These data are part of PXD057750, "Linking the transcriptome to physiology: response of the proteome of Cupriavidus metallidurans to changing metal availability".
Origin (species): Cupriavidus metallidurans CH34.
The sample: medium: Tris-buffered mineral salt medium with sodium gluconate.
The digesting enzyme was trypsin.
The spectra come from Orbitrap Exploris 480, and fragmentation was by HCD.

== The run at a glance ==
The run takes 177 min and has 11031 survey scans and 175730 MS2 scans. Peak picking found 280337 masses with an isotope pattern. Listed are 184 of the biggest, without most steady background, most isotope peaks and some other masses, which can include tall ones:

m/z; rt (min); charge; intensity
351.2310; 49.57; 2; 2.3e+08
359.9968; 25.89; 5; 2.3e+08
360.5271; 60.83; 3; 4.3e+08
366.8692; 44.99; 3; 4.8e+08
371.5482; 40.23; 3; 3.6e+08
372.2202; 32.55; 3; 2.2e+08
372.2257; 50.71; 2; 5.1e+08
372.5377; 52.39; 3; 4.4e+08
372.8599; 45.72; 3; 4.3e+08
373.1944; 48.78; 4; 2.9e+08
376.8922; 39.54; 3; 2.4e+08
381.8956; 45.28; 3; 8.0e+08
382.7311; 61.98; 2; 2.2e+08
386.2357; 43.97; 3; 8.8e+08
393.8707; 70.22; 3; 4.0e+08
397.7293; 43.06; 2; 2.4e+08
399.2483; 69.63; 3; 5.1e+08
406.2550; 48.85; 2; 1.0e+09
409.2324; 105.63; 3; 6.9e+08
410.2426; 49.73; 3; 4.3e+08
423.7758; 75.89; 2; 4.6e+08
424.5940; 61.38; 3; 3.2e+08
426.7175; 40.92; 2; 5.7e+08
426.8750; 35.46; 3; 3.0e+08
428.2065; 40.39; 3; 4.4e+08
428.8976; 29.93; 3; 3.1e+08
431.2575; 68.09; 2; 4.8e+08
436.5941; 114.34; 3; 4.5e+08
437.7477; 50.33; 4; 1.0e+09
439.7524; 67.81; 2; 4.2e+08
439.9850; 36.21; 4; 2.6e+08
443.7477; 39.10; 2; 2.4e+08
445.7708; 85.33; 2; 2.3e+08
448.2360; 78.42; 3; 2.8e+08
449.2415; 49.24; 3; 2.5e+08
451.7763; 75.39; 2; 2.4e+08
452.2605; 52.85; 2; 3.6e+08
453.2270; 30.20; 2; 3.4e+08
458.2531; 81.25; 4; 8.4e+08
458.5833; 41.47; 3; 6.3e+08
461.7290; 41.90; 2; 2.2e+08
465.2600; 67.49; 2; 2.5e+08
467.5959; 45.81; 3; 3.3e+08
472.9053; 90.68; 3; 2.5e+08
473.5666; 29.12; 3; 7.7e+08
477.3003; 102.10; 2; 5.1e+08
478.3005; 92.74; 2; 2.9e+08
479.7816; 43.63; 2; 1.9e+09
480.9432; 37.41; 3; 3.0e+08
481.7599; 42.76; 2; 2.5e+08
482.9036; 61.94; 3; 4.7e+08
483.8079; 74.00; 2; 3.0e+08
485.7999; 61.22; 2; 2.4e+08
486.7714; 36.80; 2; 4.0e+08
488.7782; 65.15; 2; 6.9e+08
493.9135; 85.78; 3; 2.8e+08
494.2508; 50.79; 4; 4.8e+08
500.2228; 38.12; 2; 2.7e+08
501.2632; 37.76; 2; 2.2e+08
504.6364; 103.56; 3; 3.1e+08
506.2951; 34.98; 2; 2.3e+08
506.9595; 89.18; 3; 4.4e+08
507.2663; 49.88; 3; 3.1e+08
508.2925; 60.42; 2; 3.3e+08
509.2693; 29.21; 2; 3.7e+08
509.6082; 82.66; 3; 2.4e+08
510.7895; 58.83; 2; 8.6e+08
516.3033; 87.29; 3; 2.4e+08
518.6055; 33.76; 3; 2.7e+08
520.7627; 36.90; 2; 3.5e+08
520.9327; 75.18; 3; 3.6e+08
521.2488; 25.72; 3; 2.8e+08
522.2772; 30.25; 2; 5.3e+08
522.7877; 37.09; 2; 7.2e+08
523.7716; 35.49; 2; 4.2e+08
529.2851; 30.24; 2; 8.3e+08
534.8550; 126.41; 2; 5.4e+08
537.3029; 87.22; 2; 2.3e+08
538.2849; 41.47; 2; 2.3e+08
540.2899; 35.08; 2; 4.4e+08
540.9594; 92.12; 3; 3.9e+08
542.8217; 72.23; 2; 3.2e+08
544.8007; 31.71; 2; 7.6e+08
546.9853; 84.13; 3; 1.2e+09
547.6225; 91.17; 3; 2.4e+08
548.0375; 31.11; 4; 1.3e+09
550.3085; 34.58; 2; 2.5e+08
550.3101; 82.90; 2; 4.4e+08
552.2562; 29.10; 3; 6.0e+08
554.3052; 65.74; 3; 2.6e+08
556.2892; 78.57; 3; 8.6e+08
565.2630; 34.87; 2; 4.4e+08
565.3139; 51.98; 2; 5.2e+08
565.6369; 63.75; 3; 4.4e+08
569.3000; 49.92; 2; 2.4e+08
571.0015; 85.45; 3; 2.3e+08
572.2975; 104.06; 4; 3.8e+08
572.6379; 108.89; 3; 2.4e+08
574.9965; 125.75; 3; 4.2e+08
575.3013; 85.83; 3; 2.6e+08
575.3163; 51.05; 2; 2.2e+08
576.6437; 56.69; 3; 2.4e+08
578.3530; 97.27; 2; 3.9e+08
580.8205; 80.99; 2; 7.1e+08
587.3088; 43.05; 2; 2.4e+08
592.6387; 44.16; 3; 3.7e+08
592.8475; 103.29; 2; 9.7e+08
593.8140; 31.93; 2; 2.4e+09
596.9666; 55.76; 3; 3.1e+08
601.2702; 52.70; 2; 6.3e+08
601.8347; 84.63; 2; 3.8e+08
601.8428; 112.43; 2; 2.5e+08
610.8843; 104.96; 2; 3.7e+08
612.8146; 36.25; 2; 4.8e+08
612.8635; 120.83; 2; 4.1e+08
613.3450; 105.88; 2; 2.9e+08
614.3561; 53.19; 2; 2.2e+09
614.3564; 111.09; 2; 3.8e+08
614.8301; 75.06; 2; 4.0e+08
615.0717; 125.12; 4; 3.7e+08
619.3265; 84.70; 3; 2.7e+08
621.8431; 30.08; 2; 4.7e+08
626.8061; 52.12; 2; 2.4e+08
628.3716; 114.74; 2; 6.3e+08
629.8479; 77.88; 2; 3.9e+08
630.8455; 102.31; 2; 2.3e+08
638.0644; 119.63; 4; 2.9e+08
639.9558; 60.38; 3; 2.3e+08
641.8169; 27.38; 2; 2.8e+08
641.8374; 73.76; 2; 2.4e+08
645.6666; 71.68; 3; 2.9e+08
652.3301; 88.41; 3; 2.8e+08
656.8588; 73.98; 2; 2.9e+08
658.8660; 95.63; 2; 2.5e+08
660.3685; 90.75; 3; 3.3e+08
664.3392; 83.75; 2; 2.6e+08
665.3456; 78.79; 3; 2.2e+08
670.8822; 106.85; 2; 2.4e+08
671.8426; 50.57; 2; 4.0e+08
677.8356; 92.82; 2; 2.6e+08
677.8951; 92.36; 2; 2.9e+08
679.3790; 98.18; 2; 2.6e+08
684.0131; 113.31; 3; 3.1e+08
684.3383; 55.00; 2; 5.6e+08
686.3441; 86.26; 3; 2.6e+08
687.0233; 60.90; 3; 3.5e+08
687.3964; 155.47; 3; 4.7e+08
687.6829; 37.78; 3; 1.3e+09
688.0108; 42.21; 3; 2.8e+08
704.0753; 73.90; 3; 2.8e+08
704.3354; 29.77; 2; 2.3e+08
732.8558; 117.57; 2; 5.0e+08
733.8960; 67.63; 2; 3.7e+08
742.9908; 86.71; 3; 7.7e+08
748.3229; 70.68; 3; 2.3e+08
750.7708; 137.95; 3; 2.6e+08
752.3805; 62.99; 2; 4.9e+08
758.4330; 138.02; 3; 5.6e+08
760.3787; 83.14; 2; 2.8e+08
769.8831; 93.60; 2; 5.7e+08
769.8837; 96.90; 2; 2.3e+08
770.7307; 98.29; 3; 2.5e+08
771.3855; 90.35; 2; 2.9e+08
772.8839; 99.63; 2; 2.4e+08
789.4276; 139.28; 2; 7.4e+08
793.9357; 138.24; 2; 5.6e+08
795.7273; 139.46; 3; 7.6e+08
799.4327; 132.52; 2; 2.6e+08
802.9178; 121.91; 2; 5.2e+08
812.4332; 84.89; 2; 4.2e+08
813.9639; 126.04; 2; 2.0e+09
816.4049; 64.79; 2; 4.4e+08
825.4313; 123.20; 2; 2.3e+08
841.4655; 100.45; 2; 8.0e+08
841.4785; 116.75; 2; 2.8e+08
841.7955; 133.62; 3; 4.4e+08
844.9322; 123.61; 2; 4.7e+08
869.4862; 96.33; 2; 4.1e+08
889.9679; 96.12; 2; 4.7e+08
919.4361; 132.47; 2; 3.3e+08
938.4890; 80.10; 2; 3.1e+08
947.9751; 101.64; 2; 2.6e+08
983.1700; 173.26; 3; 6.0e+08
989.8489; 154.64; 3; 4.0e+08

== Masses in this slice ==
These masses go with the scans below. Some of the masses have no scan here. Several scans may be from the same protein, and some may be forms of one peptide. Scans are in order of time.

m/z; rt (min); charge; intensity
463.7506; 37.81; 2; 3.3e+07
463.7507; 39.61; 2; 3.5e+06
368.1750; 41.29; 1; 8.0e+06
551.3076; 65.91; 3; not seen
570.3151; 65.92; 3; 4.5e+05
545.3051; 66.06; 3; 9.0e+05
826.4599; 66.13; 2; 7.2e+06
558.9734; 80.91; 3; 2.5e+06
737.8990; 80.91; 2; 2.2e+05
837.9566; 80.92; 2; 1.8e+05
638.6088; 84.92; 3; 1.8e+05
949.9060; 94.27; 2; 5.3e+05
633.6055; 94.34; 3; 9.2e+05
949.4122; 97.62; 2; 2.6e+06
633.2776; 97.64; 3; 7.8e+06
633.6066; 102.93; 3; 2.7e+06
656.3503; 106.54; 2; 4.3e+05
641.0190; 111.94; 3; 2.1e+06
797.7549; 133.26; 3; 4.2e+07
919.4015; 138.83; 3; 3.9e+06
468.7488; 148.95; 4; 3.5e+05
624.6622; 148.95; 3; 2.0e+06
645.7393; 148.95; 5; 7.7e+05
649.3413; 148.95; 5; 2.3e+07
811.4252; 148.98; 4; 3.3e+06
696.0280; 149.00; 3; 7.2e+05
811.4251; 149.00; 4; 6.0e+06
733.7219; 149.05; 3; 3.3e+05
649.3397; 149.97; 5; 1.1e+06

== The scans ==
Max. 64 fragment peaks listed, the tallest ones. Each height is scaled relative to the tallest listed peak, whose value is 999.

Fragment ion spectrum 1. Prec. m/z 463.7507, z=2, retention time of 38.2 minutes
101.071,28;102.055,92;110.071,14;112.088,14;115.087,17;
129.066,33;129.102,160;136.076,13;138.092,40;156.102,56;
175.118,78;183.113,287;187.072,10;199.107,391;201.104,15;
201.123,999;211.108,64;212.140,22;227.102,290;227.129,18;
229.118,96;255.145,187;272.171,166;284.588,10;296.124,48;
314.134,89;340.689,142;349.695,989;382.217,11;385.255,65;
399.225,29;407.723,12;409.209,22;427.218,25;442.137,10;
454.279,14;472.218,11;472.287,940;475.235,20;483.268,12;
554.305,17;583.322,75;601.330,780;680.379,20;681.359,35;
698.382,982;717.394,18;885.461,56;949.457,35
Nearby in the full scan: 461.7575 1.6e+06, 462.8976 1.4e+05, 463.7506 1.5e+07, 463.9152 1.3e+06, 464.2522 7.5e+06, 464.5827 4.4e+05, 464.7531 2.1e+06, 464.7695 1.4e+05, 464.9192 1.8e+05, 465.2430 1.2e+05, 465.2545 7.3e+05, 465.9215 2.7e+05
First choice: EVPESLPR (prob. 0.99)
From: Phospholipid-binding protein (ybhB, Q1LRC1)
Peak assignments: 102.055 a1; 112.088 R-NH3 immonium; 175.118 y1; 199.107 internal PE-CO; 201.123 a2; 211.108 b2-H2O; 227.102 internal PE; 229.118 b2; 255.145 y2-NH3; 272.171 y2; 296.124 internal PES-H2O; 314.134 internal PES; 340.689 y6-H2O++; 349.695 y6++; 385.255 y3; 399.225 y7++; 427.218 internal PESL; 454.279 y4-H2O; 472.287 y4; 583.322 y5-H2O; 601.330 y5; 681.359 y6-NH3; 698.382 y6

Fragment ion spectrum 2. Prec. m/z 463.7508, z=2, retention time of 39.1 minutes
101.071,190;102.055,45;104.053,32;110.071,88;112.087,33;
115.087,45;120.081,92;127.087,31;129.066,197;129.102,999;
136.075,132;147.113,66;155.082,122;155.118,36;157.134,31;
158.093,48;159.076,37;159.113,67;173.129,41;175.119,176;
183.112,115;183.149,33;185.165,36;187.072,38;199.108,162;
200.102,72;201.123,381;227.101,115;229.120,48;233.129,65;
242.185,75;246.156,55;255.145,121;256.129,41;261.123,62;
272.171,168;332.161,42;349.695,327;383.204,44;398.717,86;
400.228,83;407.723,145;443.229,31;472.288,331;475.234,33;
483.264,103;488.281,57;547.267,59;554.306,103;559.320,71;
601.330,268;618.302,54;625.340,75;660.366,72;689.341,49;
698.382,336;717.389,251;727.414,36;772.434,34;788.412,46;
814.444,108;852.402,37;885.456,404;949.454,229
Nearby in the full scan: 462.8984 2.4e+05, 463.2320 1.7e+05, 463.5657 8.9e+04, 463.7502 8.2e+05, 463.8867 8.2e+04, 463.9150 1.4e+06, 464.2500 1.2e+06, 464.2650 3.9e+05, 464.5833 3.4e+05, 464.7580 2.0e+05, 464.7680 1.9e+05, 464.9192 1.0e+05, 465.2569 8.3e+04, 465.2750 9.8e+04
The same precursor as scan 1. Shared peaks include scan 1's b2, y1, y2, y4, y5, y6 and y6++.
First choice: EVPESLPR (prob. 0.98)
From: Phospholipid-binding protein (ybhB, Q1LRC1)
Peak assignments: 102.055 a1; 112.087 R-NH3 immonium; 158.093 y1-NH3; 175.119 y1; 201.123 a2; 229.120 b2; 255.145 y2-NH3; 272.171 y2; 349.695 y6++; 472.288 y4; 601.330 y5; 698.382 y6
Likely interfering peptide: AGALKPYAAM(+15.99)QPR, charge 3, m/z 463.91; its peaks: 129.066 b2; 200.102 b3; 400.228 y3; 547.267 y4; 618.302 y5; 689.341 y6; 772.434 b8; 852.402 y7; 949.454 y8

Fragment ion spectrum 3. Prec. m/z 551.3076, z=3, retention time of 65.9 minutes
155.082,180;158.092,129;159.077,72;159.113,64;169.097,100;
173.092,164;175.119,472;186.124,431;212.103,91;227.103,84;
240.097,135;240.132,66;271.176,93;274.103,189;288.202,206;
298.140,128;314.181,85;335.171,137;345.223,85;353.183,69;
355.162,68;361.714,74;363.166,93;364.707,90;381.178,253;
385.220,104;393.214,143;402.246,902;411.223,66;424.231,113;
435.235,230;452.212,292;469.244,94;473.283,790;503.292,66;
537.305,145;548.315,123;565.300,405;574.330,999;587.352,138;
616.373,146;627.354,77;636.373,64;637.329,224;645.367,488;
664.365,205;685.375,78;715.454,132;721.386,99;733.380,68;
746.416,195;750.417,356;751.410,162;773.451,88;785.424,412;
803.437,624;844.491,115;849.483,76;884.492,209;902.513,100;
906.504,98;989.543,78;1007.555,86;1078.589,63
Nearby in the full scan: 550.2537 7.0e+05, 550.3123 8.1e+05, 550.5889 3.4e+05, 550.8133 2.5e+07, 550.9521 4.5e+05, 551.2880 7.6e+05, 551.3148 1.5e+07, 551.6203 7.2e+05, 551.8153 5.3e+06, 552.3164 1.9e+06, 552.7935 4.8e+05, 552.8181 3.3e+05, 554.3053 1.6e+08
First choice: GKPGPEALVGTATAGGLR (prob. 0.99)
From: Phospholipid-binding protein (ybhB, Q1LRC1)
Peak assignments: 155.082 internal PG; 158.092 y1-NH3; 159.077 internal GT; 169.097 b2-NH3; 173.092 internal TA; 175.119 y1; 186.124 b2; 227.103 internal PE; 271.176 y2-NH3; 288.202 y2; 298.140 internal PEA; 314.181 y7-H2O++; 345.223 y3; 355.162 internal GPEA; 364.707 y8-H2O++; 381.178 internal PGPE; 385.220 y4-NH3; 393.214 y9-H2O++; 402.246 y4; 411.223 internal PEAL; 452.212 internal PGPEA; 473.283 y5; 565.300 internal PGPEAL; 574.330 y6; 627.354 y7-H2O; 637.329 b7; 645.367 y7; 685.375 y15++; 746.416 y8; 750.417 b8; 785.424 y9-H2O; 803.437 y9; 849.483 b9; 884.492 y10-H2O; 902.513 y10; 906.504 b10; 989.543 b11-H2O; 1007.555 b11; 1078.589 b12

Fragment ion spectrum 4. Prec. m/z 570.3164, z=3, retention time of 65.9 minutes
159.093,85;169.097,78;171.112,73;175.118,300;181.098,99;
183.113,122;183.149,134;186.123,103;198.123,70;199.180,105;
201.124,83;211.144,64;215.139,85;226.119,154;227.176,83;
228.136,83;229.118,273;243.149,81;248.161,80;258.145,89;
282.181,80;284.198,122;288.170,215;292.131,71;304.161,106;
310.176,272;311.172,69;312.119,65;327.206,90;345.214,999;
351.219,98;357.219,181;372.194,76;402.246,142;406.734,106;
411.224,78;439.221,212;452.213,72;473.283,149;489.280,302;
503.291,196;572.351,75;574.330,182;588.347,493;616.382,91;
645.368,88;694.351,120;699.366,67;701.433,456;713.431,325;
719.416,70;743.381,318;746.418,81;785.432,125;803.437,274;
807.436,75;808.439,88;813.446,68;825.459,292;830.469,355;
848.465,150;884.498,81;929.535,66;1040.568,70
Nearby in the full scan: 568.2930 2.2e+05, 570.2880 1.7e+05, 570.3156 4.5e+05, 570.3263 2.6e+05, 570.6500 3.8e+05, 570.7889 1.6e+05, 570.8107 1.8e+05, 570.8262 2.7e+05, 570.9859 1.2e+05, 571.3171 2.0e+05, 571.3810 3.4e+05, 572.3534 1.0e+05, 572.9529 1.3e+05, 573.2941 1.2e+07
First choice: GK(+57.02)PGPEALVGTATAGGLR (prob. 0.35) or (+57.02)-GKPGPEALVGTATAGGLR (prob. 0.30)
From: Phospholipid-binding protein (ybhB, Q1LRC1), if the peptide is right
Peak assignments, taking the likeliest candidate: 175.118 y1; 226.119 b2-NH3; 402.246 y4; 473.283 y5; 574.330 y6; 645.368 y7; 694.351 b7; 746.418 y8; 785.432 y9-H2O; 803.437 y9; 807.436 b8; 884.498 y10-H2O

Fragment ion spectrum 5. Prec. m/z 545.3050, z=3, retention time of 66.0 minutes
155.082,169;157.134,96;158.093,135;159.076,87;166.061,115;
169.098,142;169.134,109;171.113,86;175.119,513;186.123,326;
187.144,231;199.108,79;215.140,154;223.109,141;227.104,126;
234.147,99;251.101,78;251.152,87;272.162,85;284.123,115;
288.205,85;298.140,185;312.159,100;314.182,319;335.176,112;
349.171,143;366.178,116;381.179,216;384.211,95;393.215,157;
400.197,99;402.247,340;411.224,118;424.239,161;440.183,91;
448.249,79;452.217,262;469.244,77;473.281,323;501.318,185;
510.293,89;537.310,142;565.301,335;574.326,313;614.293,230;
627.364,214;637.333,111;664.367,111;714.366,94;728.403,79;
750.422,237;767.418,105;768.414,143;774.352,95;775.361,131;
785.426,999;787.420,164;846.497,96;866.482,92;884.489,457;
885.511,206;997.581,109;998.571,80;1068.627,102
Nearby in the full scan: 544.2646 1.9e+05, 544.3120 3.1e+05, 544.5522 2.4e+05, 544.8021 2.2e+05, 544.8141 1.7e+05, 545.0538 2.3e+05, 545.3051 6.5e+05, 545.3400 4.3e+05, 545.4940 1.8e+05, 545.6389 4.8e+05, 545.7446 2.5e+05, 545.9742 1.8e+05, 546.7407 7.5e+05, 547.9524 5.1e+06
First choice: GKPGPEALVGT(-18.01)ATAGGLR (prob. 0.50) or GKPGPEALVGTAT(-18.01)AGGLR (prob. 0.25)
From: Phospholipid-binding protein (ybhB, Q1LRC1), if the peptide is right
Peak assignments, taking the likeliest candidate: 155.082 internal PG; 158.093 y1-NH3; 169.098 b2-NH3; 171.113 internal GL; 175.119 y1; 186.123 b2; 199.108 internal PE-CO; 227.104 internal PE; 284.123 internal GPE; 288.205 y2; 298.140 internal PEA; 314.182 y7-H2O++; 381.179 internal PGPE; 384.211 y9-H2O++; 393.215 y9++; 402.247 y4; 411.224 internal PEAL; 452.217 internal PGPEA; 473.281 y5; 510.293 internal PEALV; 565.301 internal PGPEAL; 574.326 y6; 627.364 y7-H2O; 637.333 b7; 728.403 y8; 750.422 b8; 767.418 y9-H2O; 768.414 y9-NH3; 785.426 y9; 866.482 y10-H2O; 884.489 y10; 997.581 y11; 1068.627 y12

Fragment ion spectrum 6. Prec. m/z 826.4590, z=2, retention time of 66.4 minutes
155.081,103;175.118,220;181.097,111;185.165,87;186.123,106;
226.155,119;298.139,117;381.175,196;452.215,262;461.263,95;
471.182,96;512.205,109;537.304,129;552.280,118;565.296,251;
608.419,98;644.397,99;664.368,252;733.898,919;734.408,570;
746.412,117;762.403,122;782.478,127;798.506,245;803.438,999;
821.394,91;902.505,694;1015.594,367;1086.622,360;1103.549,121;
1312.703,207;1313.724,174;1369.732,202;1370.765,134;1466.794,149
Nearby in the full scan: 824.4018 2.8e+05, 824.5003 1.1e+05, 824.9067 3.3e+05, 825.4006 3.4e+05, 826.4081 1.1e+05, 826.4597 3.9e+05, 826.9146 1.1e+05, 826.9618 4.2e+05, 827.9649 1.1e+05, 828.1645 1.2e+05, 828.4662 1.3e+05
Same neutral mass as scan 3, at another charge. Recurring here: scan 3's b2, y1, y8, y9 and y10.
First choice: GKPGPEALVGTATAGGLR (prob. 0.99)
From: Phospholipid-binding protein (ybhB, Q1LRC1)
Peak assignments: 155.081 internal PG; 175.118 y1; 186.123 b2; 226.155 internal KP; 298.139 internal PEA; 381.175 internal PGPE; 452.215 internal PGPEA; 565.296 internal PGPEAL; 733.898 y16++; 746.412 y8; 803.438 y9; 902.505 y10; 1015.594 y11; 1086.622 y12; 1312.703 y14; 1369.732 y15; 1466.794 y16

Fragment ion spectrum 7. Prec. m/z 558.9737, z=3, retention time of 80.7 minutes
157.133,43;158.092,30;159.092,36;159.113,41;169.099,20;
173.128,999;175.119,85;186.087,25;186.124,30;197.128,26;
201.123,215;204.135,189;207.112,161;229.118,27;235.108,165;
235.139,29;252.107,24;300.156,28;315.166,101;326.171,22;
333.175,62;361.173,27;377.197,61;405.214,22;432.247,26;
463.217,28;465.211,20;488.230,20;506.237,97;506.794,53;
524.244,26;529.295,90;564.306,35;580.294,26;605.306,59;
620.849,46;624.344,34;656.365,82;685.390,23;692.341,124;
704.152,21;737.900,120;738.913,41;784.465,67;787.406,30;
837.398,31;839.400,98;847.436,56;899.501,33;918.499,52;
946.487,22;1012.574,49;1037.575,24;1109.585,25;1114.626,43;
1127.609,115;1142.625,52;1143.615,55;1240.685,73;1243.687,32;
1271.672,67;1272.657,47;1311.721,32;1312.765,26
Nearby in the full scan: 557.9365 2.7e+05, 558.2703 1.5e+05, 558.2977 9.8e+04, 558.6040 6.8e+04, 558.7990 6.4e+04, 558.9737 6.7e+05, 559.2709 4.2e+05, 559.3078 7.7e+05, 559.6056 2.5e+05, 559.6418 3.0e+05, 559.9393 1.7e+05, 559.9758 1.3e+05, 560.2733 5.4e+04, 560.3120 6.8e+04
First choice: TVYALDIDRVPVEGK (prob. 0.99)
From: Phospholipid-binding protein (ybhB, Q1LRC1)
Peak assignments: 173.128 a2; 186.124 y2-H2O; 197.128 internal VP; 201.123 b2; 204.135 y2; 207.112 internal YA-CO; 229.118 internal LD; 235.108 internal YA; 300.156 internal ALD; 315.166 y3-H2O; 326.171 internal PVE; 333.175 y3; 432.247 y4; 463.217 internal YALD; 506.794 y9++; 529.295 y5; 564.306 y10++; 620.849 y11++; 656.365 y12++; 737.900 y13++; 784.465 y7; 899.501 y8; 1012.574 y9; 1109.585 y10-H2O; 1127.609 y10; 1240.685 y11; 1243.687 b11; 1311.721 y12

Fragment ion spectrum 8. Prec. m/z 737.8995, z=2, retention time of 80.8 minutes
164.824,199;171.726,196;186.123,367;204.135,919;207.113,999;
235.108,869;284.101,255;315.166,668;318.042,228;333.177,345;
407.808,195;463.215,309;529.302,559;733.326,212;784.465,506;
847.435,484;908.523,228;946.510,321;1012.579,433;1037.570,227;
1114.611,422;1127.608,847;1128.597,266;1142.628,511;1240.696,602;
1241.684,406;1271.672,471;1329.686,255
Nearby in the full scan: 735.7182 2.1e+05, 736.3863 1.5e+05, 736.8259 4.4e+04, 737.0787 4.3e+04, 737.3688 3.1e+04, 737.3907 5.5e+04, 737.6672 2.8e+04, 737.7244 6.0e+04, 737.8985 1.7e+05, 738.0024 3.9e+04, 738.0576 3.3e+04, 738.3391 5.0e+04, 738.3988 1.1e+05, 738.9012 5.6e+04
Against scan 7, this peptide measures about 200.11 Da lighter. The two peak together, so the shorter may have broken off the longer in the ion source. Shared peaks include that scan's y2, y3, y5, y7, y9, y10 and y11.
First choice: YALDIDRVPVEGK (prob. 0.99)
From: Phospholipid-binding protein (ybhB, Q1LRC1)
Peak assignments: 186.123 y2-H2O; 204.135 y2; 207.113 a2; 235.108 b2; 315.166 y3-H2O; 333.177 y3; 463.215 b4; 529.302 y5; 784.465 y7; 847.435 b7; 946.510 b8; 1012.579 y9; 1127.608 y10; 1142.628 b10; 1240.696 y11; 1271.672 b11

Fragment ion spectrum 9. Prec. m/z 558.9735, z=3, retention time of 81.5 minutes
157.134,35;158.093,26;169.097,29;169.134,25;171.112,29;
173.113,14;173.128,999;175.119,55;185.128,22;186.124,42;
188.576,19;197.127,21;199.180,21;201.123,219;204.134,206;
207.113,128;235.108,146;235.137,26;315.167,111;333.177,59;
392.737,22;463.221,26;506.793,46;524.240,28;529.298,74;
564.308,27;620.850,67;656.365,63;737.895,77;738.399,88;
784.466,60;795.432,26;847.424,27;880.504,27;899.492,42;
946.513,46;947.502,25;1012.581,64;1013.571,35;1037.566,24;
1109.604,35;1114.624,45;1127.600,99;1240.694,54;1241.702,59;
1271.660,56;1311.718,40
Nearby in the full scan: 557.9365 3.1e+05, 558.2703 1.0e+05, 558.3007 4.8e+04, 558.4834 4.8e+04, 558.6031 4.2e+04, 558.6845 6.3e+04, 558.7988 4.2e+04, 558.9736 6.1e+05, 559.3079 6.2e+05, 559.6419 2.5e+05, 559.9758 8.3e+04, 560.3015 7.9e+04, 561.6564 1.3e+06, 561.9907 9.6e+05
Same precursor as scan 7. Shared peaks include that scan's y9++, y10, y10++, y11, y11++, y12, y12++ and y13++.
First choice: TVYALDIDRVPVEGK (prob. 0.99)
From: Phospholipid-binding protein (ybhB, Q1LRC1)
Peak assignments: 157.134 internal AL-CO; 169.134 internal VP-CO; 173.128 a2; 185.128 internal AL; 186.124 y2-H2O; 197.127 internal VP; 201.123 b2; 204.134 y2; 207.113 internal YA-CO; 235.108 internal YA; 315.167 y3-H2O; 333.177 y3; 392.737 y7++; 463.221 internal YALD; 506.793 y9++; 529.298 y5; 564.308 y10++; 620.850 y11++; 656.365 y12++; 737.895 y13++; 738.399 y13++ isotope; 784.466 y7; 899.492 y8; 1012.581 y9; 1109.604 y10-H2O; 1127.600 y10; 1240.694 y11; 1241.702 y11 isotope; 1311.718 y12

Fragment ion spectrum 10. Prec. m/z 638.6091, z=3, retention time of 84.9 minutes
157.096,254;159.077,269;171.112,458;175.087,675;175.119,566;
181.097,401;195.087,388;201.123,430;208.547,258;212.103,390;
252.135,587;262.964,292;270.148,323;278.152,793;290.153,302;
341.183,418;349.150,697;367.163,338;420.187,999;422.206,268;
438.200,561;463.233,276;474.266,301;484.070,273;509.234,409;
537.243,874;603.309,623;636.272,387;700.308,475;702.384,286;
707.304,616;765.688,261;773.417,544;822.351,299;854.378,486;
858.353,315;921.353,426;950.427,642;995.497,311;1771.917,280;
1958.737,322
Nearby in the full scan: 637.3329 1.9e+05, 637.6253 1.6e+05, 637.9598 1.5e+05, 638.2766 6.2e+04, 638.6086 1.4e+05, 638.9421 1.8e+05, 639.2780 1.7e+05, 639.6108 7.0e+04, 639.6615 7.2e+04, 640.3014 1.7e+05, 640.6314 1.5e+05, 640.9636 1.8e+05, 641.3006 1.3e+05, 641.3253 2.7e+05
First choice: HGLNDYTGW(+15.99)FAGDADMK (prob. 0.90)
From: Phospholipid-binding protein (ybhB, Q1LRC1)
Peak assignments: 195.087 b2; 278.152 y2; 537.243 b5; 636.272 y6; 700.308 b6; 707.304 y7; 854.378 y8

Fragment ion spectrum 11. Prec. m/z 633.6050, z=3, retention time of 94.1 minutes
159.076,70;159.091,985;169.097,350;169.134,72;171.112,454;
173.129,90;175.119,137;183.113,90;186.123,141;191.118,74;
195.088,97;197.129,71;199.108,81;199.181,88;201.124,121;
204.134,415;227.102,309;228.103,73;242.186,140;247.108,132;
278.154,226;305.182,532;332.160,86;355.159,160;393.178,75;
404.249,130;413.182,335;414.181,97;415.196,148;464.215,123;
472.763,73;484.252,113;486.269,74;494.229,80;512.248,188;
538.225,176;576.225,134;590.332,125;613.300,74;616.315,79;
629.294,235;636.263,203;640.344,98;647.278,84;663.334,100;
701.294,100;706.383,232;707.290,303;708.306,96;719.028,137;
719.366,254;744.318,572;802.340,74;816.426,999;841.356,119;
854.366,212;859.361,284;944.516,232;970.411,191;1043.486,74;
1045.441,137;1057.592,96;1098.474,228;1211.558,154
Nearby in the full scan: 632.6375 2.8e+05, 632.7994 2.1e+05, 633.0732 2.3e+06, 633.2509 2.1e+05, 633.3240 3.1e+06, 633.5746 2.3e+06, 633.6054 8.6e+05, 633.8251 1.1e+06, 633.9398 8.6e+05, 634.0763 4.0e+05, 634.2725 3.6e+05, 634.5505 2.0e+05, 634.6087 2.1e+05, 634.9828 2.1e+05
Relative to scan 10, this peptide measures about 15.01 Da lighter. The peaks in common include that scan's b2, y2, y6, y7 and y8.
First choice: HGLN(+0.98)DYTGWFAGDADMK (prob. 0.95)
From: Phospholipid-binding protein (ybhB, Q1LRC1)
Peak assignments: 159.091 W immonium; 195.088 b2; 278.154 y2; 393.178 y3; 464.215 y4; 538.225 b5; 636.263 y6; 701.294 b6; 707.290 y7; 802.340 b7; 841.356 b8-H2O; 854.366 y8; 859.361 b8; 1045.441 b9

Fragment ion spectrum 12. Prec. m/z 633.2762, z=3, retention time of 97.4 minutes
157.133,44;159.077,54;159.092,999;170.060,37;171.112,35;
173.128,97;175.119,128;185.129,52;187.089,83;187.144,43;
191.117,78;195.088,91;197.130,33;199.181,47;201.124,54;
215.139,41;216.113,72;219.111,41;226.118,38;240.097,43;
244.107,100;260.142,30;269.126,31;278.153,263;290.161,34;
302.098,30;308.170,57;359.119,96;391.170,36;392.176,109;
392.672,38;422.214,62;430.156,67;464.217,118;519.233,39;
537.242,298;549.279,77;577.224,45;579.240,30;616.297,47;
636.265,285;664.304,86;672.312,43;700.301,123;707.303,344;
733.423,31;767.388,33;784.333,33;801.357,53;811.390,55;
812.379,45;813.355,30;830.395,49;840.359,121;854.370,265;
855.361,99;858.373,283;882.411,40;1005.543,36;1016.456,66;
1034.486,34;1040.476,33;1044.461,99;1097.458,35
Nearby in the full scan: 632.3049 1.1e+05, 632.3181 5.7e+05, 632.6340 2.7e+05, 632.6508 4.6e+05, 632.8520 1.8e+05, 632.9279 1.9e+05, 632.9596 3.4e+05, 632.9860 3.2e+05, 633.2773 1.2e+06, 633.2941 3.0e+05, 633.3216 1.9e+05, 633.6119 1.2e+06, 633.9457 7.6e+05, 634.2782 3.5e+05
Compared with scan 11, this peptide measures about 0.99 Da lighter. The peaks in common include that scan's b2, y2, y4, y6, y7 and y8. Moved by the same mass: that scan's b5 to 537.242, b6 to 700.301, b7 to 801.357, b8 to 858.373, b9 to 1044.461.
First choice: HGLNDYTGWFAGDADMK (prob. 0.99)
From: Phospholipid-binding protein (ybhB, Q1LRC1)
Peak assignments: 159.077 internal TG; 159.092 W immonium; 171.112 internal GL; 191.117 internal FA-CO; 195.088 b2; 216.113 internal GW-CO; 219.111 internal FA; 244.107 internal GW; 260.142 y2-H2O; 269.126 b5++; 278.153 y2; 290.161 b3-H2O; 302.098 internal DAD; 308.170 b3; 359.119 internal GDAD; 392.176 b7-H2O++; 392.672 b7-NH3++; 422.214 b4; 464.217 y4; 519.233 b5-H2O; 537.242 b5; 579.240 y5; 636.265 y6; 672.312 a6; 700.301 b6; 707.303 y7; 784.333 b7-NH3; 801.357 b7; 840.359 b8-H2O; 854.370 y8; 858.373 b8; 1016.456 a9; 1044.461 b9; 1097.458 y10

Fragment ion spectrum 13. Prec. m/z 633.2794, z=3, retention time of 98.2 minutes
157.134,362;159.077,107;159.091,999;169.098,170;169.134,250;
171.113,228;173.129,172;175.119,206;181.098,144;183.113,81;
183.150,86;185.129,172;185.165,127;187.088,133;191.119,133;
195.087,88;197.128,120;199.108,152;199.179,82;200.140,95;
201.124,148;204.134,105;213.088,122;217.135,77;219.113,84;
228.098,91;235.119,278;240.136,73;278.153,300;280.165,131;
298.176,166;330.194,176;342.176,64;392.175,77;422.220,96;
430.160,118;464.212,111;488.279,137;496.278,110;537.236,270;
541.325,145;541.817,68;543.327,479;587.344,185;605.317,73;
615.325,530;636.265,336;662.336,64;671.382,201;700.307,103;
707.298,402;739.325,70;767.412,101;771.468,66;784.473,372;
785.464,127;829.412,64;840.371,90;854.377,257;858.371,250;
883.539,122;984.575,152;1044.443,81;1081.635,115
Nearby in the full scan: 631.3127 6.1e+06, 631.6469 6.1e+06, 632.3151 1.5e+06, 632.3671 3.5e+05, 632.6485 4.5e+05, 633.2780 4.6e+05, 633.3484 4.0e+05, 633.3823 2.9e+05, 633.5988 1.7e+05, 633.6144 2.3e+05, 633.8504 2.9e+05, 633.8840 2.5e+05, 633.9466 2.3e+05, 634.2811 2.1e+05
Same precursor as scan 12. The peaks in common include that scan's b6, b8, b9, y2, y4, y6, y7 and y8.
First choice: HGLNDYTGWFAGDADMK (prob. 0.99)
From: Phospholipid-binding protein (ybhB, Q1LRC1)
Peak assignments: 159.091 W immonium; 195.087 b2; 278.153 y2; 392.175 b7-H2O++; 422.220 b4; 464.212 y4; 537.236 b5; 636.265 y6; 700.307 b6; 707.298 y7; 840.371 b8-H2O; 854.377 y8; 858.371 b8; 1044.443 b9
Likely interfering peptide: ALPTVLQPLTGR, charge 2, m/z 633.38; its peaks: 175.119 y1; 185.129 b2; 543.327 y5; 671.382 y6; 883.539 y8; 984.575 y9; 1081.635 y10

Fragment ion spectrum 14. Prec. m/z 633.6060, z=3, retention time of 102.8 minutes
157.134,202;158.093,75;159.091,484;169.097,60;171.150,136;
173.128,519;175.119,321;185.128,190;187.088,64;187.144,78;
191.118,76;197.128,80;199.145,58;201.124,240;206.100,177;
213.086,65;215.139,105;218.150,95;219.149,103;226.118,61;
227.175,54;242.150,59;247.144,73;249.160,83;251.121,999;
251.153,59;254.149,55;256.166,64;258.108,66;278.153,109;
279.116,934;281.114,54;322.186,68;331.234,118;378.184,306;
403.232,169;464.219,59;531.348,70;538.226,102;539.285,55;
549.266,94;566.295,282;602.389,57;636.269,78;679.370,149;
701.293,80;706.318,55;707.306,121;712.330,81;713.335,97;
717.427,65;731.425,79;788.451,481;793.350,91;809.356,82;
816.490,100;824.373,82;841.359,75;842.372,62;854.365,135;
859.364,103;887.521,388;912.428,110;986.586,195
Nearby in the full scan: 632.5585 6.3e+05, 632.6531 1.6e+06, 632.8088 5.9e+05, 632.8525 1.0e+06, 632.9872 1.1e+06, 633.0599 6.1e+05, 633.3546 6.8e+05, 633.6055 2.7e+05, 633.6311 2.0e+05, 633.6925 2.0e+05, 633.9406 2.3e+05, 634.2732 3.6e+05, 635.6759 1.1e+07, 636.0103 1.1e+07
The same precursor as scan 11, but 9 min later. Recurring here: that scan's b5, b6, b8, y2, y4, y6, y7 and y8.
First choice: HGLN(+0.98)DYTGWFAGDADMK (prob. 0.80)
From: Phospholipid-binding protein (ybhB, Q1LRC1), if the peptide is right
Peak assignments: 159.091 W immonium; 278.153 y2; 464.219 y4; 538.226 b5; 636.269 y6; 701.293 b6; 707.306 y7; 841.359 b8-H2O; 854.365 y8; 859.364 b8

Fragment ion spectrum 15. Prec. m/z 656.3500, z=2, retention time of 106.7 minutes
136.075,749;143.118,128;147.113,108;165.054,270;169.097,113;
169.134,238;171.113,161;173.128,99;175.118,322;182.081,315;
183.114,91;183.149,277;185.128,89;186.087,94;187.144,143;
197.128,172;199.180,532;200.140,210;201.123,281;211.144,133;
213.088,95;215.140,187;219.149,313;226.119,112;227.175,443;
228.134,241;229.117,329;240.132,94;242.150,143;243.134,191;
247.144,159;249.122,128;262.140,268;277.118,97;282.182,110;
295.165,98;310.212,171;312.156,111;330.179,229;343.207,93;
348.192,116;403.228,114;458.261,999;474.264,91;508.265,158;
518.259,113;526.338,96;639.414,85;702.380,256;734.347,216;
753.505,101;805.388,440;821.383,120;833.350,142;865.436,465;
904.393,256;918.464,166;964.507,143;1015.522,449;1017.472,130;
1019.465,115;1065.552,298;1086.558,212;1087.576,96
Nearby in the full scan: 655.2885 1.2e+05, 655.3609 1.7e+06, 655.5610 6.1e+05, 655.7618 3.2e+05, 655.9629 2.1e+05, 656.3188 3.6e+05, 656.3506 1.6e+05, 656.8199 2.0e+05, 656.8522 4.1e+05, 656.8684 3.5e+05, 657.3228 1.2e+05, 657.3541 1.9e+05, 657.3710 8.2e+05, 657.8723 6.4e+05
First choice: VFTVYALDIDR (prob. 0.99)
From: Phospholipid-binding protein (ybhB, Q1LRC1)
Peak assignments: 136.075 Y immonium; 175.118 y1; 219.149 a2; 247.144 b2; 330.179 b3-H2O; 348.192 b3; 403.228 y3; 518.259 y4; 702.380 y6; 865.436 y7; 964.507 y8; 1065.552 y9

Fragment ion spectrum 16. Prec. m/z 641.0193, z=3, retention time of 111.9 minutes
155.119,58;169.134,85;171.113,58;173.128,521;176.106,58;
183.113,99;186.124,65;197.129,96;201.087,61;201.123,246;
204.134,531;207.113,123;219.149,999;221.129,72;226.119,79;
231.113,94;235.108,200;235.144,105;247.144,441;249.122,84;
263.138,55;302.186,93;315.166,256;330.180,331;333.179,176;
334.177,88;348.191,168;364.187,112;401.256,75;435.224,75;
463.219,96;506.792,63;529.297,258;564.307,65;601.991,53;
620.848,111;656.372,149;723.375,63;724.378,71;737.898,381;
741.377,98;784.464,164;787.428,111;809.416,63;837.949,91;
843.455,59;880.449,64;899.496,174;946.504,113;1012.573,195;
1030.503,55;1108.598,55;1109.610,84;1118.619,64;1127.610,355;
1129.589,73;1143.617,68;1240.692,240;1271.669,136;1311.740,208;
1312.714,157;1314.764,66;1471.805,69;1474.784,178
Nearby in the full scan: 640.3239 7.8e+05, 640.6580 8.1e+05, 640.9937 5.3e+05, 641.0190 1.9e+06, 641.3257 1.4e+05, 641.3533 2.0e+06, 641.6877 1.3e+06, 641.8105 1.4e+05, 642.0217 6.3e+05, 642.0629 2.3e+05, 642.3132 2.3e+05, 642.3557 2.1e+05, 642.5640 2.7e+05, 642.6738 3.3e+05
Relative to scan 7, this peptide measures about 246.14 Da heavier. Recurring here: scan 7's y9++, y10, y10++, y11, y11++, y12, y12++ and y13++.
First choice: VFTVYALDIDRVPVEGK (prob. 0.99)
From: Phospholipid-binding protein (ybhB, Q1LRC1)
Peak assignments: 169.134 internal VP-CO; 173.128 internal TV-CO; 183.113 internal TV-H2O; 186.124 y2-H2O; 197.129 internal VP; 201.123 internal TV; 204.134 y2; 207.113 internal YA-CO; 219.149 a2; 221.129 internal FT-CO; 231.113 internal FT-H2O; 235.108 internal YA; 235.144 internal VY-CO; 247.144 b2; 249.122 internal FT; 263.138 internal VY; 315.166 y3-H2O; 330.180 b3-H2O; 333.179 y3; 334.177 internal VYA; 348.191 b3; 364.187 internal TVY; 435.224 internal TVYA; 463.219 internal YALD; 506.792 y9++; 529.297 y5; 564.307 y10++; 620.848 y11++; 656.372 y12++; 737.898 y13++; 784.464 y7; 787.428 y14++; 837.949 y15++; 899.496 y8; 1012.573 y9; 1109.610 y10-H2O; 1127.610 y10; 1240.692 y11; 1311.740 y12; 1471.805 b13-H2O; 1474.784 y13

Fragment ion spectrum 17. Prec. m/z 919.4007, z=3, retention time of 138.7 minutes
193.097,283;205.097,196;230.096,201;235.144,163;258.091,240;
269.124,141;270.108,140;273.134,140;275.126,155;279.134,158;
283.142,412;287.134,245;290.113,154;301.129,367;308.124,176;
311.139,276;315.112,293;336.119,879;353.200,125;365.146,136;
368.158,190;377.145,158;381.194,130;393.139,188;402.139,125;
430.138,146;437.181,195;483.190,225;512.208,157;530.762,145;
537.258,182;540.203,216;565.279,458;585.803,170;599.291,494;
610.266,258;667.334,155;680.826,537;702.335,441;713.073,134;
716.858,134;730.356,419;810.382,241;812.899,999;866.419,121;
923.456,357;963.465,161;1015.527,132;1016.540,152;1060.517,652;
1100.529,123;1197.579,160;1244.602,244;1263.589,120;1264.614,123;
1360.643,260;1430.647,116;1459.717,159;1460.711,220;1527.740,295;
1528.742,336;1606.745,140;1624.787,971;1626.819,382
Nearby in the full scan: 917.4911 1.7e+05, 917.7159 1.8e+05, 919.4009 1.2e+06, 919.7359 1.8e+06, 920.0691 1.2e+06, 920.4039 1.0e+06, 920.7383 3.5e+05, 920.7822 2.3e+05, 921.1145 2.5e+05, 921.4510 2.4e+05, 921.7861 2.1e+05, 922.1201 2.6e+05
First choice: GDYFGYDGPC(+57.02)PPWNDSIIHHYVF (prob. 0.90)
From: Phospholipid-binding protein (ybhB, Q1LRC1)
Peak assignments: 270.108 internal DGP; 283.142 y4++; 308.124 a3; 315.112 internal GPC(+57.02); 336.119 b3; 368.158 internal YFG; 381.194 internal PPW; 393.139 internal GYDG; 430.138 internal DGPC(+57.02); 483.190 b4; 537.258 internal HHYV; 540.203 b5; 565.279 y4; 610.266 internal PPWND; 702.335 y5; 812.899 y13++; 1015.527 y8; 1244.602 y10; 1527.740 y12; 1528.742 y12 isotope; 1624.787 y13

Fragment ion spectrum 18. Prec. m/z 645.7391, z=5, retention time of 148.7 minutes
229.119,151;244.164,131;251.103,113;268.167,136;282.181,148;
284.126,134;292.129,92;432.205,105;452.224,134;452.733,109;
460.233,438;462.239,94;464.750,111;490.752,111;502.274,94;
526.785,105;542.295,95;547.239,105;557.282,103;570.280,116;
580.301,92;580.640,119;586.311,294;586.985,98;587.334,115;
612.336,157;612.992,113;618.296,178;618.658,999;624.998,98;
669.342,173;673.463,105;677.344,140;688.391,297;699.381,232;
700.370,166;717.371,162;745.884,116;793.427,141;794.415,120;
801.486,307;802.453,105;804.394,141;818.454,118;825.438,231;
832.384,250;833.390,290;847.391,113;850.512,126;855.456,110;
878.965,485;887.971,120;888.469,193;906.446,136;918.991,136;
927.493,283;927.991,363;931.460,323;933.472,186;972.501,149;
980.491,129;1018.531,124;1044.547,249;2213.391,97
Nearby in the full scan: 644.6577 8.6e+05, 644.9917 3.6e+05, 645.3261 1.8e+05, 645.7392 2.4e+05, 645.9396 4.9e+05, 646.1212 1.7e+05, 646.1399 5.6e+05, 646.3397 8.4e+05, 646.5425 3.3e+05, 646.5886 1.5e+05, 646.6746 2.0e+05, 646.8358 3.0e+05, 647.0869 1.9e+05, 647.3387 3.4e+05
First choice: VDFFHWVLIDVPPGLHTISAGSHSD(-18.01)GVIAR (prob. 0.20) or VDFFHWVLIDVPPGLHTISAGSHS(-18.01)DGVIAR (prob. 0.15)
From: Phospholipid-binding protein (ybhB, Q1LRC1), if the peptide is right
Peak assignments, taking the likeliest candidate: 268.167 internal PGL; 432.205 internal FFH; 462.239 y9++; 490.752 y10++; 586.311 y18+++; 612.336 y6; 618.658 y19+++; 624.998 b16+++; 677.344 b11-H2O++; 699.381 y7; 793.427 y16-NH3++; 832.384 b6; 878.965 y18++; 906.446 y9-NH3; 918.991 y19-NH3++; 927.493 y19++; 927.991 b16-H2O++; 931.460 b7; 980.491 y10; 1044.547 b8

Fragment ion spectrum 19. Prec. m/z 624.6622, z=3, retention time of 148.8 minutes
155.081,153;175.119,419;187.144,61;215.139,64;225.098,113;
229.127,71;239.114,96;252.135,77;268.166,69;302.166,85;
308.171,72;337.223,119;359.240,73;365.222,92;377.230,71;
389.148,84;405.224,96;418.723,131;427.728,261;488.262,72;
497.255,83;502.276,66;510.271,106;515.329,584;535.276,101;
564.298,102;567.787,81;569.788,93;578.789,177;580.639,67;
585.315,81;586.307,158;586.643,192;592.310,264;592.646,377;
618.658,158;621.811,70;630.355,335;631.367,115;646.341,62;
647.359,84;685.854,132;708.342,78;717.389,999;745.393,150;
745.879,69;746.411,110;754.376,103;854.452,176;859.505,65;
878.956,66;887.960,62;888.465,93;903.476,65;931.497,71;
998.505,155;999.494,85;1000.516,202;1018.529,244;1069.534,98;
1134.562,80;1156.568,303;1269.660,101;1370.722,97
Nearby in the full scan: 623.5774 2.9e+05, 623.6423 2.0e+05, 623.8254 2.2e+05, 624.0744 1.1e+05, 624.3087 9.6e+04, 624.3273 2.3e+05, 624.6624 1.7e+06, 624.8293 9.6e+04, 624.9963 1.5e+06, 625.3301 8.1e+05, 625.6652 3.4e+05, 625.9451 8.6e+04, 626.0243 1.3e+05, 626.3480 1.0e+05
First choice: PPGLHTISAGSHSDGVIAR (prob. 0.99)
From: Phospholipid-binding protein (ybhB, Q1LRC1)
Peak assignments: 155.081 internal PG; 175.119 y1; 187.144 internal TI-CO; 215.139 internal TI; 225.098 internal SH; 229.127 y2-NH3; 239.114 internal HT; 252.135 b3; 268.166 internal PGL; 302.166 b6++; 308.171 internal GLH; 337.223 a4; 359.240 y3; 365.222 b4; 405.224 internal PGLH; 418.723 y8-H2O++; 427.728 y8++; 502.276 b5; 515.329 y5; 535.276 y11++; 569.788 y12-H2O++; 578.789 y12++; 585.315 b6-H2O; 592.310 y18+++; 592.646 y18+++ isotope; 618.658 precursor-H2O+++; 621.811 b13++; 630.355 y6; 685.854 y14++; 717.389 y7; 745.879 y15-NH3++; 754.376 y15++; 854.452 y8; 878.956 y18-H2O++; 887.960 y18++; 888.465 y18++ isotope; 931.497 b10; 998.505 y10; 1000.516 b11-H2O; 1018.529 b11; 1069.534 y11; 1156.568 y12; 1269.660 y13

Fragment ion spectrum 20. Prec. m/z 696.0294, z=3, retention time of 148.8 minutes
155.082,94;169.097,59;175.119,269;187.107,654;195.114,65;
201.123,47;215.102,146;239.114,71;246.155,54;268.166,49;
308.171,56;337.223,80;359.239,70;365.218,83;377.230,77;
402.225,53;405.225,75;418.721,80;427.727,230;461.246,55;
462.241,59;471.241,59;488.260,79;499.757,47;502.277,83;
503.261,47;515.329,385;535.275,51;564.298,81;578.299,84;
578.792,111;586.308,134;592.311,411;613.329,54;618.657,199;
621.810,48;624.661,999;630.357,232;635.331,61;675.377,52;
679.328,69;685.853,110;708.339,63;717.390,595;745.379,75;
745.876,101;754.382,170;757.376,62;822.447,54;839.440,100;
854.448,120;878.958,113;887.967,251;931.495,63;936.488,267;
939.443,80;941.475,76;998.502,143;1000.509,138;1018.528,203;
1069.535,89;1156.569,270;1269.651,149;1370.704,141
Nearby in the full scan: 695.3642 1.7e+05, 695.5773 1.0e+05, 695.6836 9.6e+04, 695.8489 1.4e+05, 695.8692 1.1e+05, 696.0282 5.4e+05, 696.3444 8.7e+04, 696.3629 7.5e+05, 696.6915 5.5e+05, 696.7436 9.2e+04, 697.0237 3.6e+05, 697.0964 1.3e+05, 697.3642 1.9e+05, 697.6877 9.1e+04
Relative to scan 19, this peptide measures about 214.10 Da heavier. Recurring here: that scan's y11++, y12, y12++, y13, y14++, y15++, y18++ and y18+++.
First choice: DVPPGLHTISAGSHSDGVIAR (prob. 0.99)
From: Phospholipid-binding protein (ybhB, Q1LRC1)
Peak assignments: 155.082 internal PG; 175.119 y1; 187.107 a2; 195.114 internal PP; 201.123 internal IS; 215.102 b2; 239.114 internal HT; 246.155 y2; 268.166 internal PGL; 308.171 internal GLH; 359.239 y3; 365.218 internal PPGL; 405.225 internal PGLH; 418.721 y8-H2O++; 427.727 y8++; 462.241 y9-H2O++; 471.241 y9++; 499.757 y10++; 502.277 internal PPGLH; 515.329 y5; 535.275 y11++; 564.298 b12-H2O++; 578.792 y12++; 592.311 y18+++; 613.329 y6-NH3; 624.661 y19+++; 630.357 y6; 635.331 y13++; 685.853 y14++; 717.390 y7; 745.379 y15-H2O++; 745.876 y15-NH3++; 754.382 y15++; 839.440 y17++; 854.448 y8; 878.958 y18-H2O++; 887.967 y18++; 936.488 y19++; 941.475 y9; 998.502 y10; 1069.535 y11; 1156.569 y12; 1269.651 y13; 1370.704 y14

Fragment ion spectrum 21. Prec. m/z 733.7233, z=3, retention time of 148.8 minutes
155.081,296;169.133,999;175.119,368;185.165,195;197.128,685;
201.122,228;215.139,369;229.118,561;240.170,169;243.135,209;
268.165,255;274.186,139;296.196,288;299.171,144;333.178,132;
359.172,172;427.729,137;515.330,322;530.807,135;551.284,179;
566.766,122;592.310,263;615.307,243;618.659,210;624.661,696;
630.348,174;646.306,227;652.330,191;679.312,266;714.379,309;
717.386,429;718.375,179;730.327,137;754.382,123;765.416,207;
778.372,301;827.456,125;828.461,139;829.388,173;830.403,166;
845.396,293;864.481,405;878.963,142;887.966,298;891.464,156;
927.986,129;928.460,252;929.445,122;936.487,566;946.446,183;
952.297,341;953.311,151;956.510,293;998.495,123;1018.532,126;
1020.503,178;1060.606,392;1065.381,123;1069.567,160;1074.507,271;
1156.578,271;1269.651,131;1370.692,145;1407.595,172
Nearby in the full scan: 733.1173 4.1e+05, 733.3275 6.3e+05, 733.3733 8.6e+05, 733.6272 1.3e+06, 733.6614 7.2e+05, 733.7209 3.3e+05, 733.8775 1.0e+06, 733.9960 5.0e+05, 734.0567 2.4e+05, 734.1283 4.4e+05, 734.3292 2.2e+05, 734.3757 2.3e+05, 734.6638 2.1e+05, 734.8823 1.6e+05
Compared with scan 20, this peptide measures about 113.08 Da heavier. The peaks in common include that scan's y10, y12, y13, y14, y15++, y18++, y19++ and y19+++.
First choice: IDVPPGLHTISAGSHSDGVIAR (prob. 0.99)
From: Phospholipid-binding protein (ybhB, Q1LRC1)
Peak assignments: 175.119 y1; 201.122 a2; 229.118 b2; 268.165 internal PGL; 427.729 y8++; 515.330 y5; 624.661 y19+++; 630.348 y6; 717.386 y7; 754.382 y15++; 878.963 y18-H2O++; 887.966 y18++; 927.986 y19-NH3++; 936.487 y19++; 998.495 y10; 1156.578 y12; 1269.651 y13; 1370.692 y14

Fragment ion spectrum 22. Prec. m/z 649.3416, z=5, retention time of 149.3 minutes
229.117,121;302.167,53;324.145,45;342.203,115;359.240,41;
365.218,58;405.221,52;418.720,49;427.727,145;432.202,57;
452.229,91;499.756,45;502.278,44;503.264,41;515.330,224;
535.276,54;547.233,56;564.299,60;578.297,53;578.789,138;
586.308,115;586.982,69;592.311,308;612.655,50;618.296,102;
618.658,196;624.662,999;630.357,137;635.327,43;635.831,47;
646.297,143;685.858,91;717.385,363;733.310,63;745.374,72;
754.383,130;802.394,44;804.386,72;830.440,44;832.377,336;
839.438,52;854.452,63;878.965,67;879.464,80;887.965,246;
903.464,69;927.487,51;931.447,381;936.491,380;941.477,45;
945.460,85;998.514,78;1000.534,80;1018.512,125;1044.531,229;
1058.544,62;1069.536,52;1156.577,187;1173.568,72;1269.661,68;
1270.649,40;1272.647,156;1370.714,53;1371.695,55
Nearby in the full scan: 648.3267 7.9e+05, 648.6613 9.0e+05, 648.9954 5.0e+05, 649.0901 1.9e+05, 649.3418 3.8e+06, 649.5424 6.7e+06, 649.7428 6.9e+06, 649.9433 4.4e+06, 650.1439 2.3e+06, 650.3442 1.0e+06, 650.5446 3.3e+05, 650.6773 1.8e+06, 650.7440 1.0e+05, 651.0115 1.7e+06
Compared with scan 21, this peptide measures about 1043.52 Da heavier. Shared peaks include that scan's y10, y12, y13, y14, y15++, y18++, y19++ and y19+++. Moved by the same mass: that scan's b2 to 1272.647 (b10 here).
First choice: VDFFHWVLIDVPPGLHTISAGSHSDGVIAR (prob. 0.99)
From: Phospholipid-binding protein (ybhB, Q1LRC1)
Peak assignments: 229.117 internal ID; 324.145 internal HW; 342.203 internal LID; 359.240 y3; 365.218 internal PPGL; 418.720 y8-H2O++; 427.727 y8++; 432.202 internal FFH; 499.756 y10++; 502.278 internal PPGLH; 503.264 y15+++; 515.330 y5; 535.276 y11++; 547.233 internal DFFH; 578.789 y12++; 592.311 y18+++; 624.662 y19+++; 630.357 y6; 635.327 y13++; 635.831 y13++ isotope; 646.297 b5; 685.858 y14++; 717.385 y7; 745.374 y15-H2O++; 754.383 y15++; 804.386 a6; 830.440 y17-H2O++; 832.377 b6; 839.438 y17++; 854.452 y8; 878.965 y18-H2O++; 879.464 y18-NH3++; 887.965 y18++; 927.487 y19-H2O++; 931.447 b7; 936.491 y19++; 941.477 y9; 998.514 y10; 1044.531 b8; 1069.536 y11; 1156.577 y12; 1269.661 y13; 1272.647 b10; 1370.714 y14; 1371.695 b11

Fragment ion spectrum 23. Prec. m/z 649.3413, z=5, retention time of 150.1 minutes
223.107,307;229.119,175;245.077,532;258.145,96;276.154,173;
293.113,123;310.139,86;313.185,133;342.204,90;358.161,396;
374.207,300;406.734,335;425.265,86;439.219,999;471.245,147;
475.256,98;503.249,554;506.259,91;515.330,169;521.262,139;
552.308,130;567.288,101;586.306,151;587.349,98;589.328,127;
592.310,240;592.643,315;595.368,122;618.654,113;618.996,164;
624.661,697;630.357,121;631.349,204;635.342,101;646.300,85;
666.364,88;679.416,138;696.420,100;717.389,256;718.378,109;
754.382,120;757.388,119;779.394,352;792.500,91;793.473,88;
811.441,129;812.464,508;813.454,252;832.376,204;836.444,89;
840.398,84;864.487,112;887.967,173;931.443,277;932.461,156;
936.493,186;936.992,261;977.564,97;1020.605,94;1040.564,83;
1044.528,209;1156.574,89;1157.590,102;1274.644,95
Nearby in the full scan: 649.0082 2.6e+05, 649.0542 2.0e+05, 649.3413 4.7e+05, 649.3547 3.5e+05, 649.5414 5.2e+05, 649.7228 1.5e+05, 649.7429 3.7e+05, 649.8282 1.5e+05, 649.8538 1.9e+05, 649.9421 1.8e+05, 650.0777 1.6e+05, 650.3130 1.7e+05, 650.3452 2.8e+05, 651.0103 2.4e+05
Same precursor as scan 22. The peaks in common include that scan's y6, y7, y12, y15++, y18++, y18+++, y19++ and y19+++.
First choice: VDFFHWVLIDVPPGLHTISAGSHSDGVIAR (prob. 0.90)
From: Phospholipid-binding protein (ybhB, Q1LRC1)
Peak assignments: 342.204 internal LID; 471.245 y9++; 515.330 y5; 592.310 y18+++; 592.643 y18+++ isotope; 624.661 y19+++; 630.357 y6; 646.300 b5; 717.389 y7; 754.382 y15++; 832.376 b6; 836.444 y8-H2O; 887.967 y18++; 931.443 b7; 936.493 y19++; 936.992 b16++; 1044.528 b8; 1156.574 y12

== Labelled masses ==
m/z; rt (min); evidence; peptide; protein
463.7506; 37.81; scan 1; EVPESLPR; ybhB
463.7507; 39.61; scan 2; EVPESLPR; ybhB
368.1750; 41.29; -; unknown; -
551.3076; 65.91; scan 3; GKPGPEALVGTATAGGLR; ybhB
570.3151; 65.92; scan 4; GK(+57.02)PGPEALVGTATAGGLR (only a guess); ybhB, if the peptide is right
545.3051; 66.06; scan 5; GKPGPEALVGT(-18.01)ATAGGLR (only a guess); ybhB, if the peptide is right
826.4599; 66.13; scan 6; GKPGPEALVGTATAGGLR; ybhB
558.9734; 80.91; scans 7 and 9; TVYALDIDRVPVEGK; ybhB
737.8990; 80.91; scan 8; YALDIDRVPVEGK; ybhB
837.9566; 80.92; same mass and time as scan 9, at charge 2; TVYALDIDRVPVEGK; ybhB
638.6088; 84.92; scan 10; HGLNDYTGW(+15.99)FAGDADMK; ybhB
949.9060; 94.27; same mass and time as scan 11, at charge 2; HGLN(+0.98)DYTGWFAGDADMK; ybhB
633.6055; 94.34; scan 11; HGLN(+0.98)DYTGWFAGDADMK; ybhB
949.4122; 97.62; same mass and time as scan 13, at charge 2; HGLNDYTGWFAGDADMK; ybhB
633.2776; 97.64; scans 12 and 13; HGLNDYTGWFAGDADMK; ybhB
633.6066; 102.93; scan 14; HGLN(+0.98)DYTGWFAGDADMK (uncertain); ybhB, if the peptide is right
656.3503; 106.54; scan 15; VFTVYALDIDR; ybhB
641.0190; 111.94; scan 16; VFTVYALDIDRVPVEGK; ybhB
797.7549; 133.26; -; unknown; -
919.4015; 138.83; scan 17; GDYFGYDGPC(+57.02)PPWNDSIIHHYVF; ybhB
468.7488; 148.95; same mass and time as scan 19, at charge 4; PPGLHTISAGSHSDGVIAR; ybhB
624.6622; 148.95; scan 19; PPGLHTISAGSHSDGVIAR; ybhB
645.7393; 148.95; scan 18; VDFFHWVLIDVPPGLHTISAGSHSD(-18.01)GVIAR (only a guess); ybhB, if the peptide is right
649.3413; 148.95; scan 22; VDFFHWVLIDVPPGLHTISAGSHSDGVIAR; ybhB
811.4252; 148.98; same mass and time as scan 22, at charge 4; VDFFHWVLIDVPPGLHTISAGSHSDGVIAR; ybhB
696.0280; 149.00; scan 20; DVPPGLHTISAGSHSDGVIAR; ybhB
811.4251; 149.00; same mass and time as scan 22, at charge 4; VDFFHWVLIDVPPGLHTISAGSHSDGVIAR; ybhB
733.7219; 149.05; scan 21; IDVPPGLHTISAGSHSDGVIAR; ybhB
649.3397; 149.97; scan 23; VDFFHWVLIDVPPGLHTISAGSHSDGVIAR; ybhB

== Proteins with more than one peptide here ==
- Scans 1, 2, 3, 6, 7, 8, 9, 10, 11, 12, 13, 15, 16, 17, 19, 20, 21, 22 and 23: 12 peptides of Phospholipid-binding protein (ybhB, Q1LRC1). These scans cover residues 73-183 of its 215 residues. Scans 4, 5, 14 and 18 may belong here too.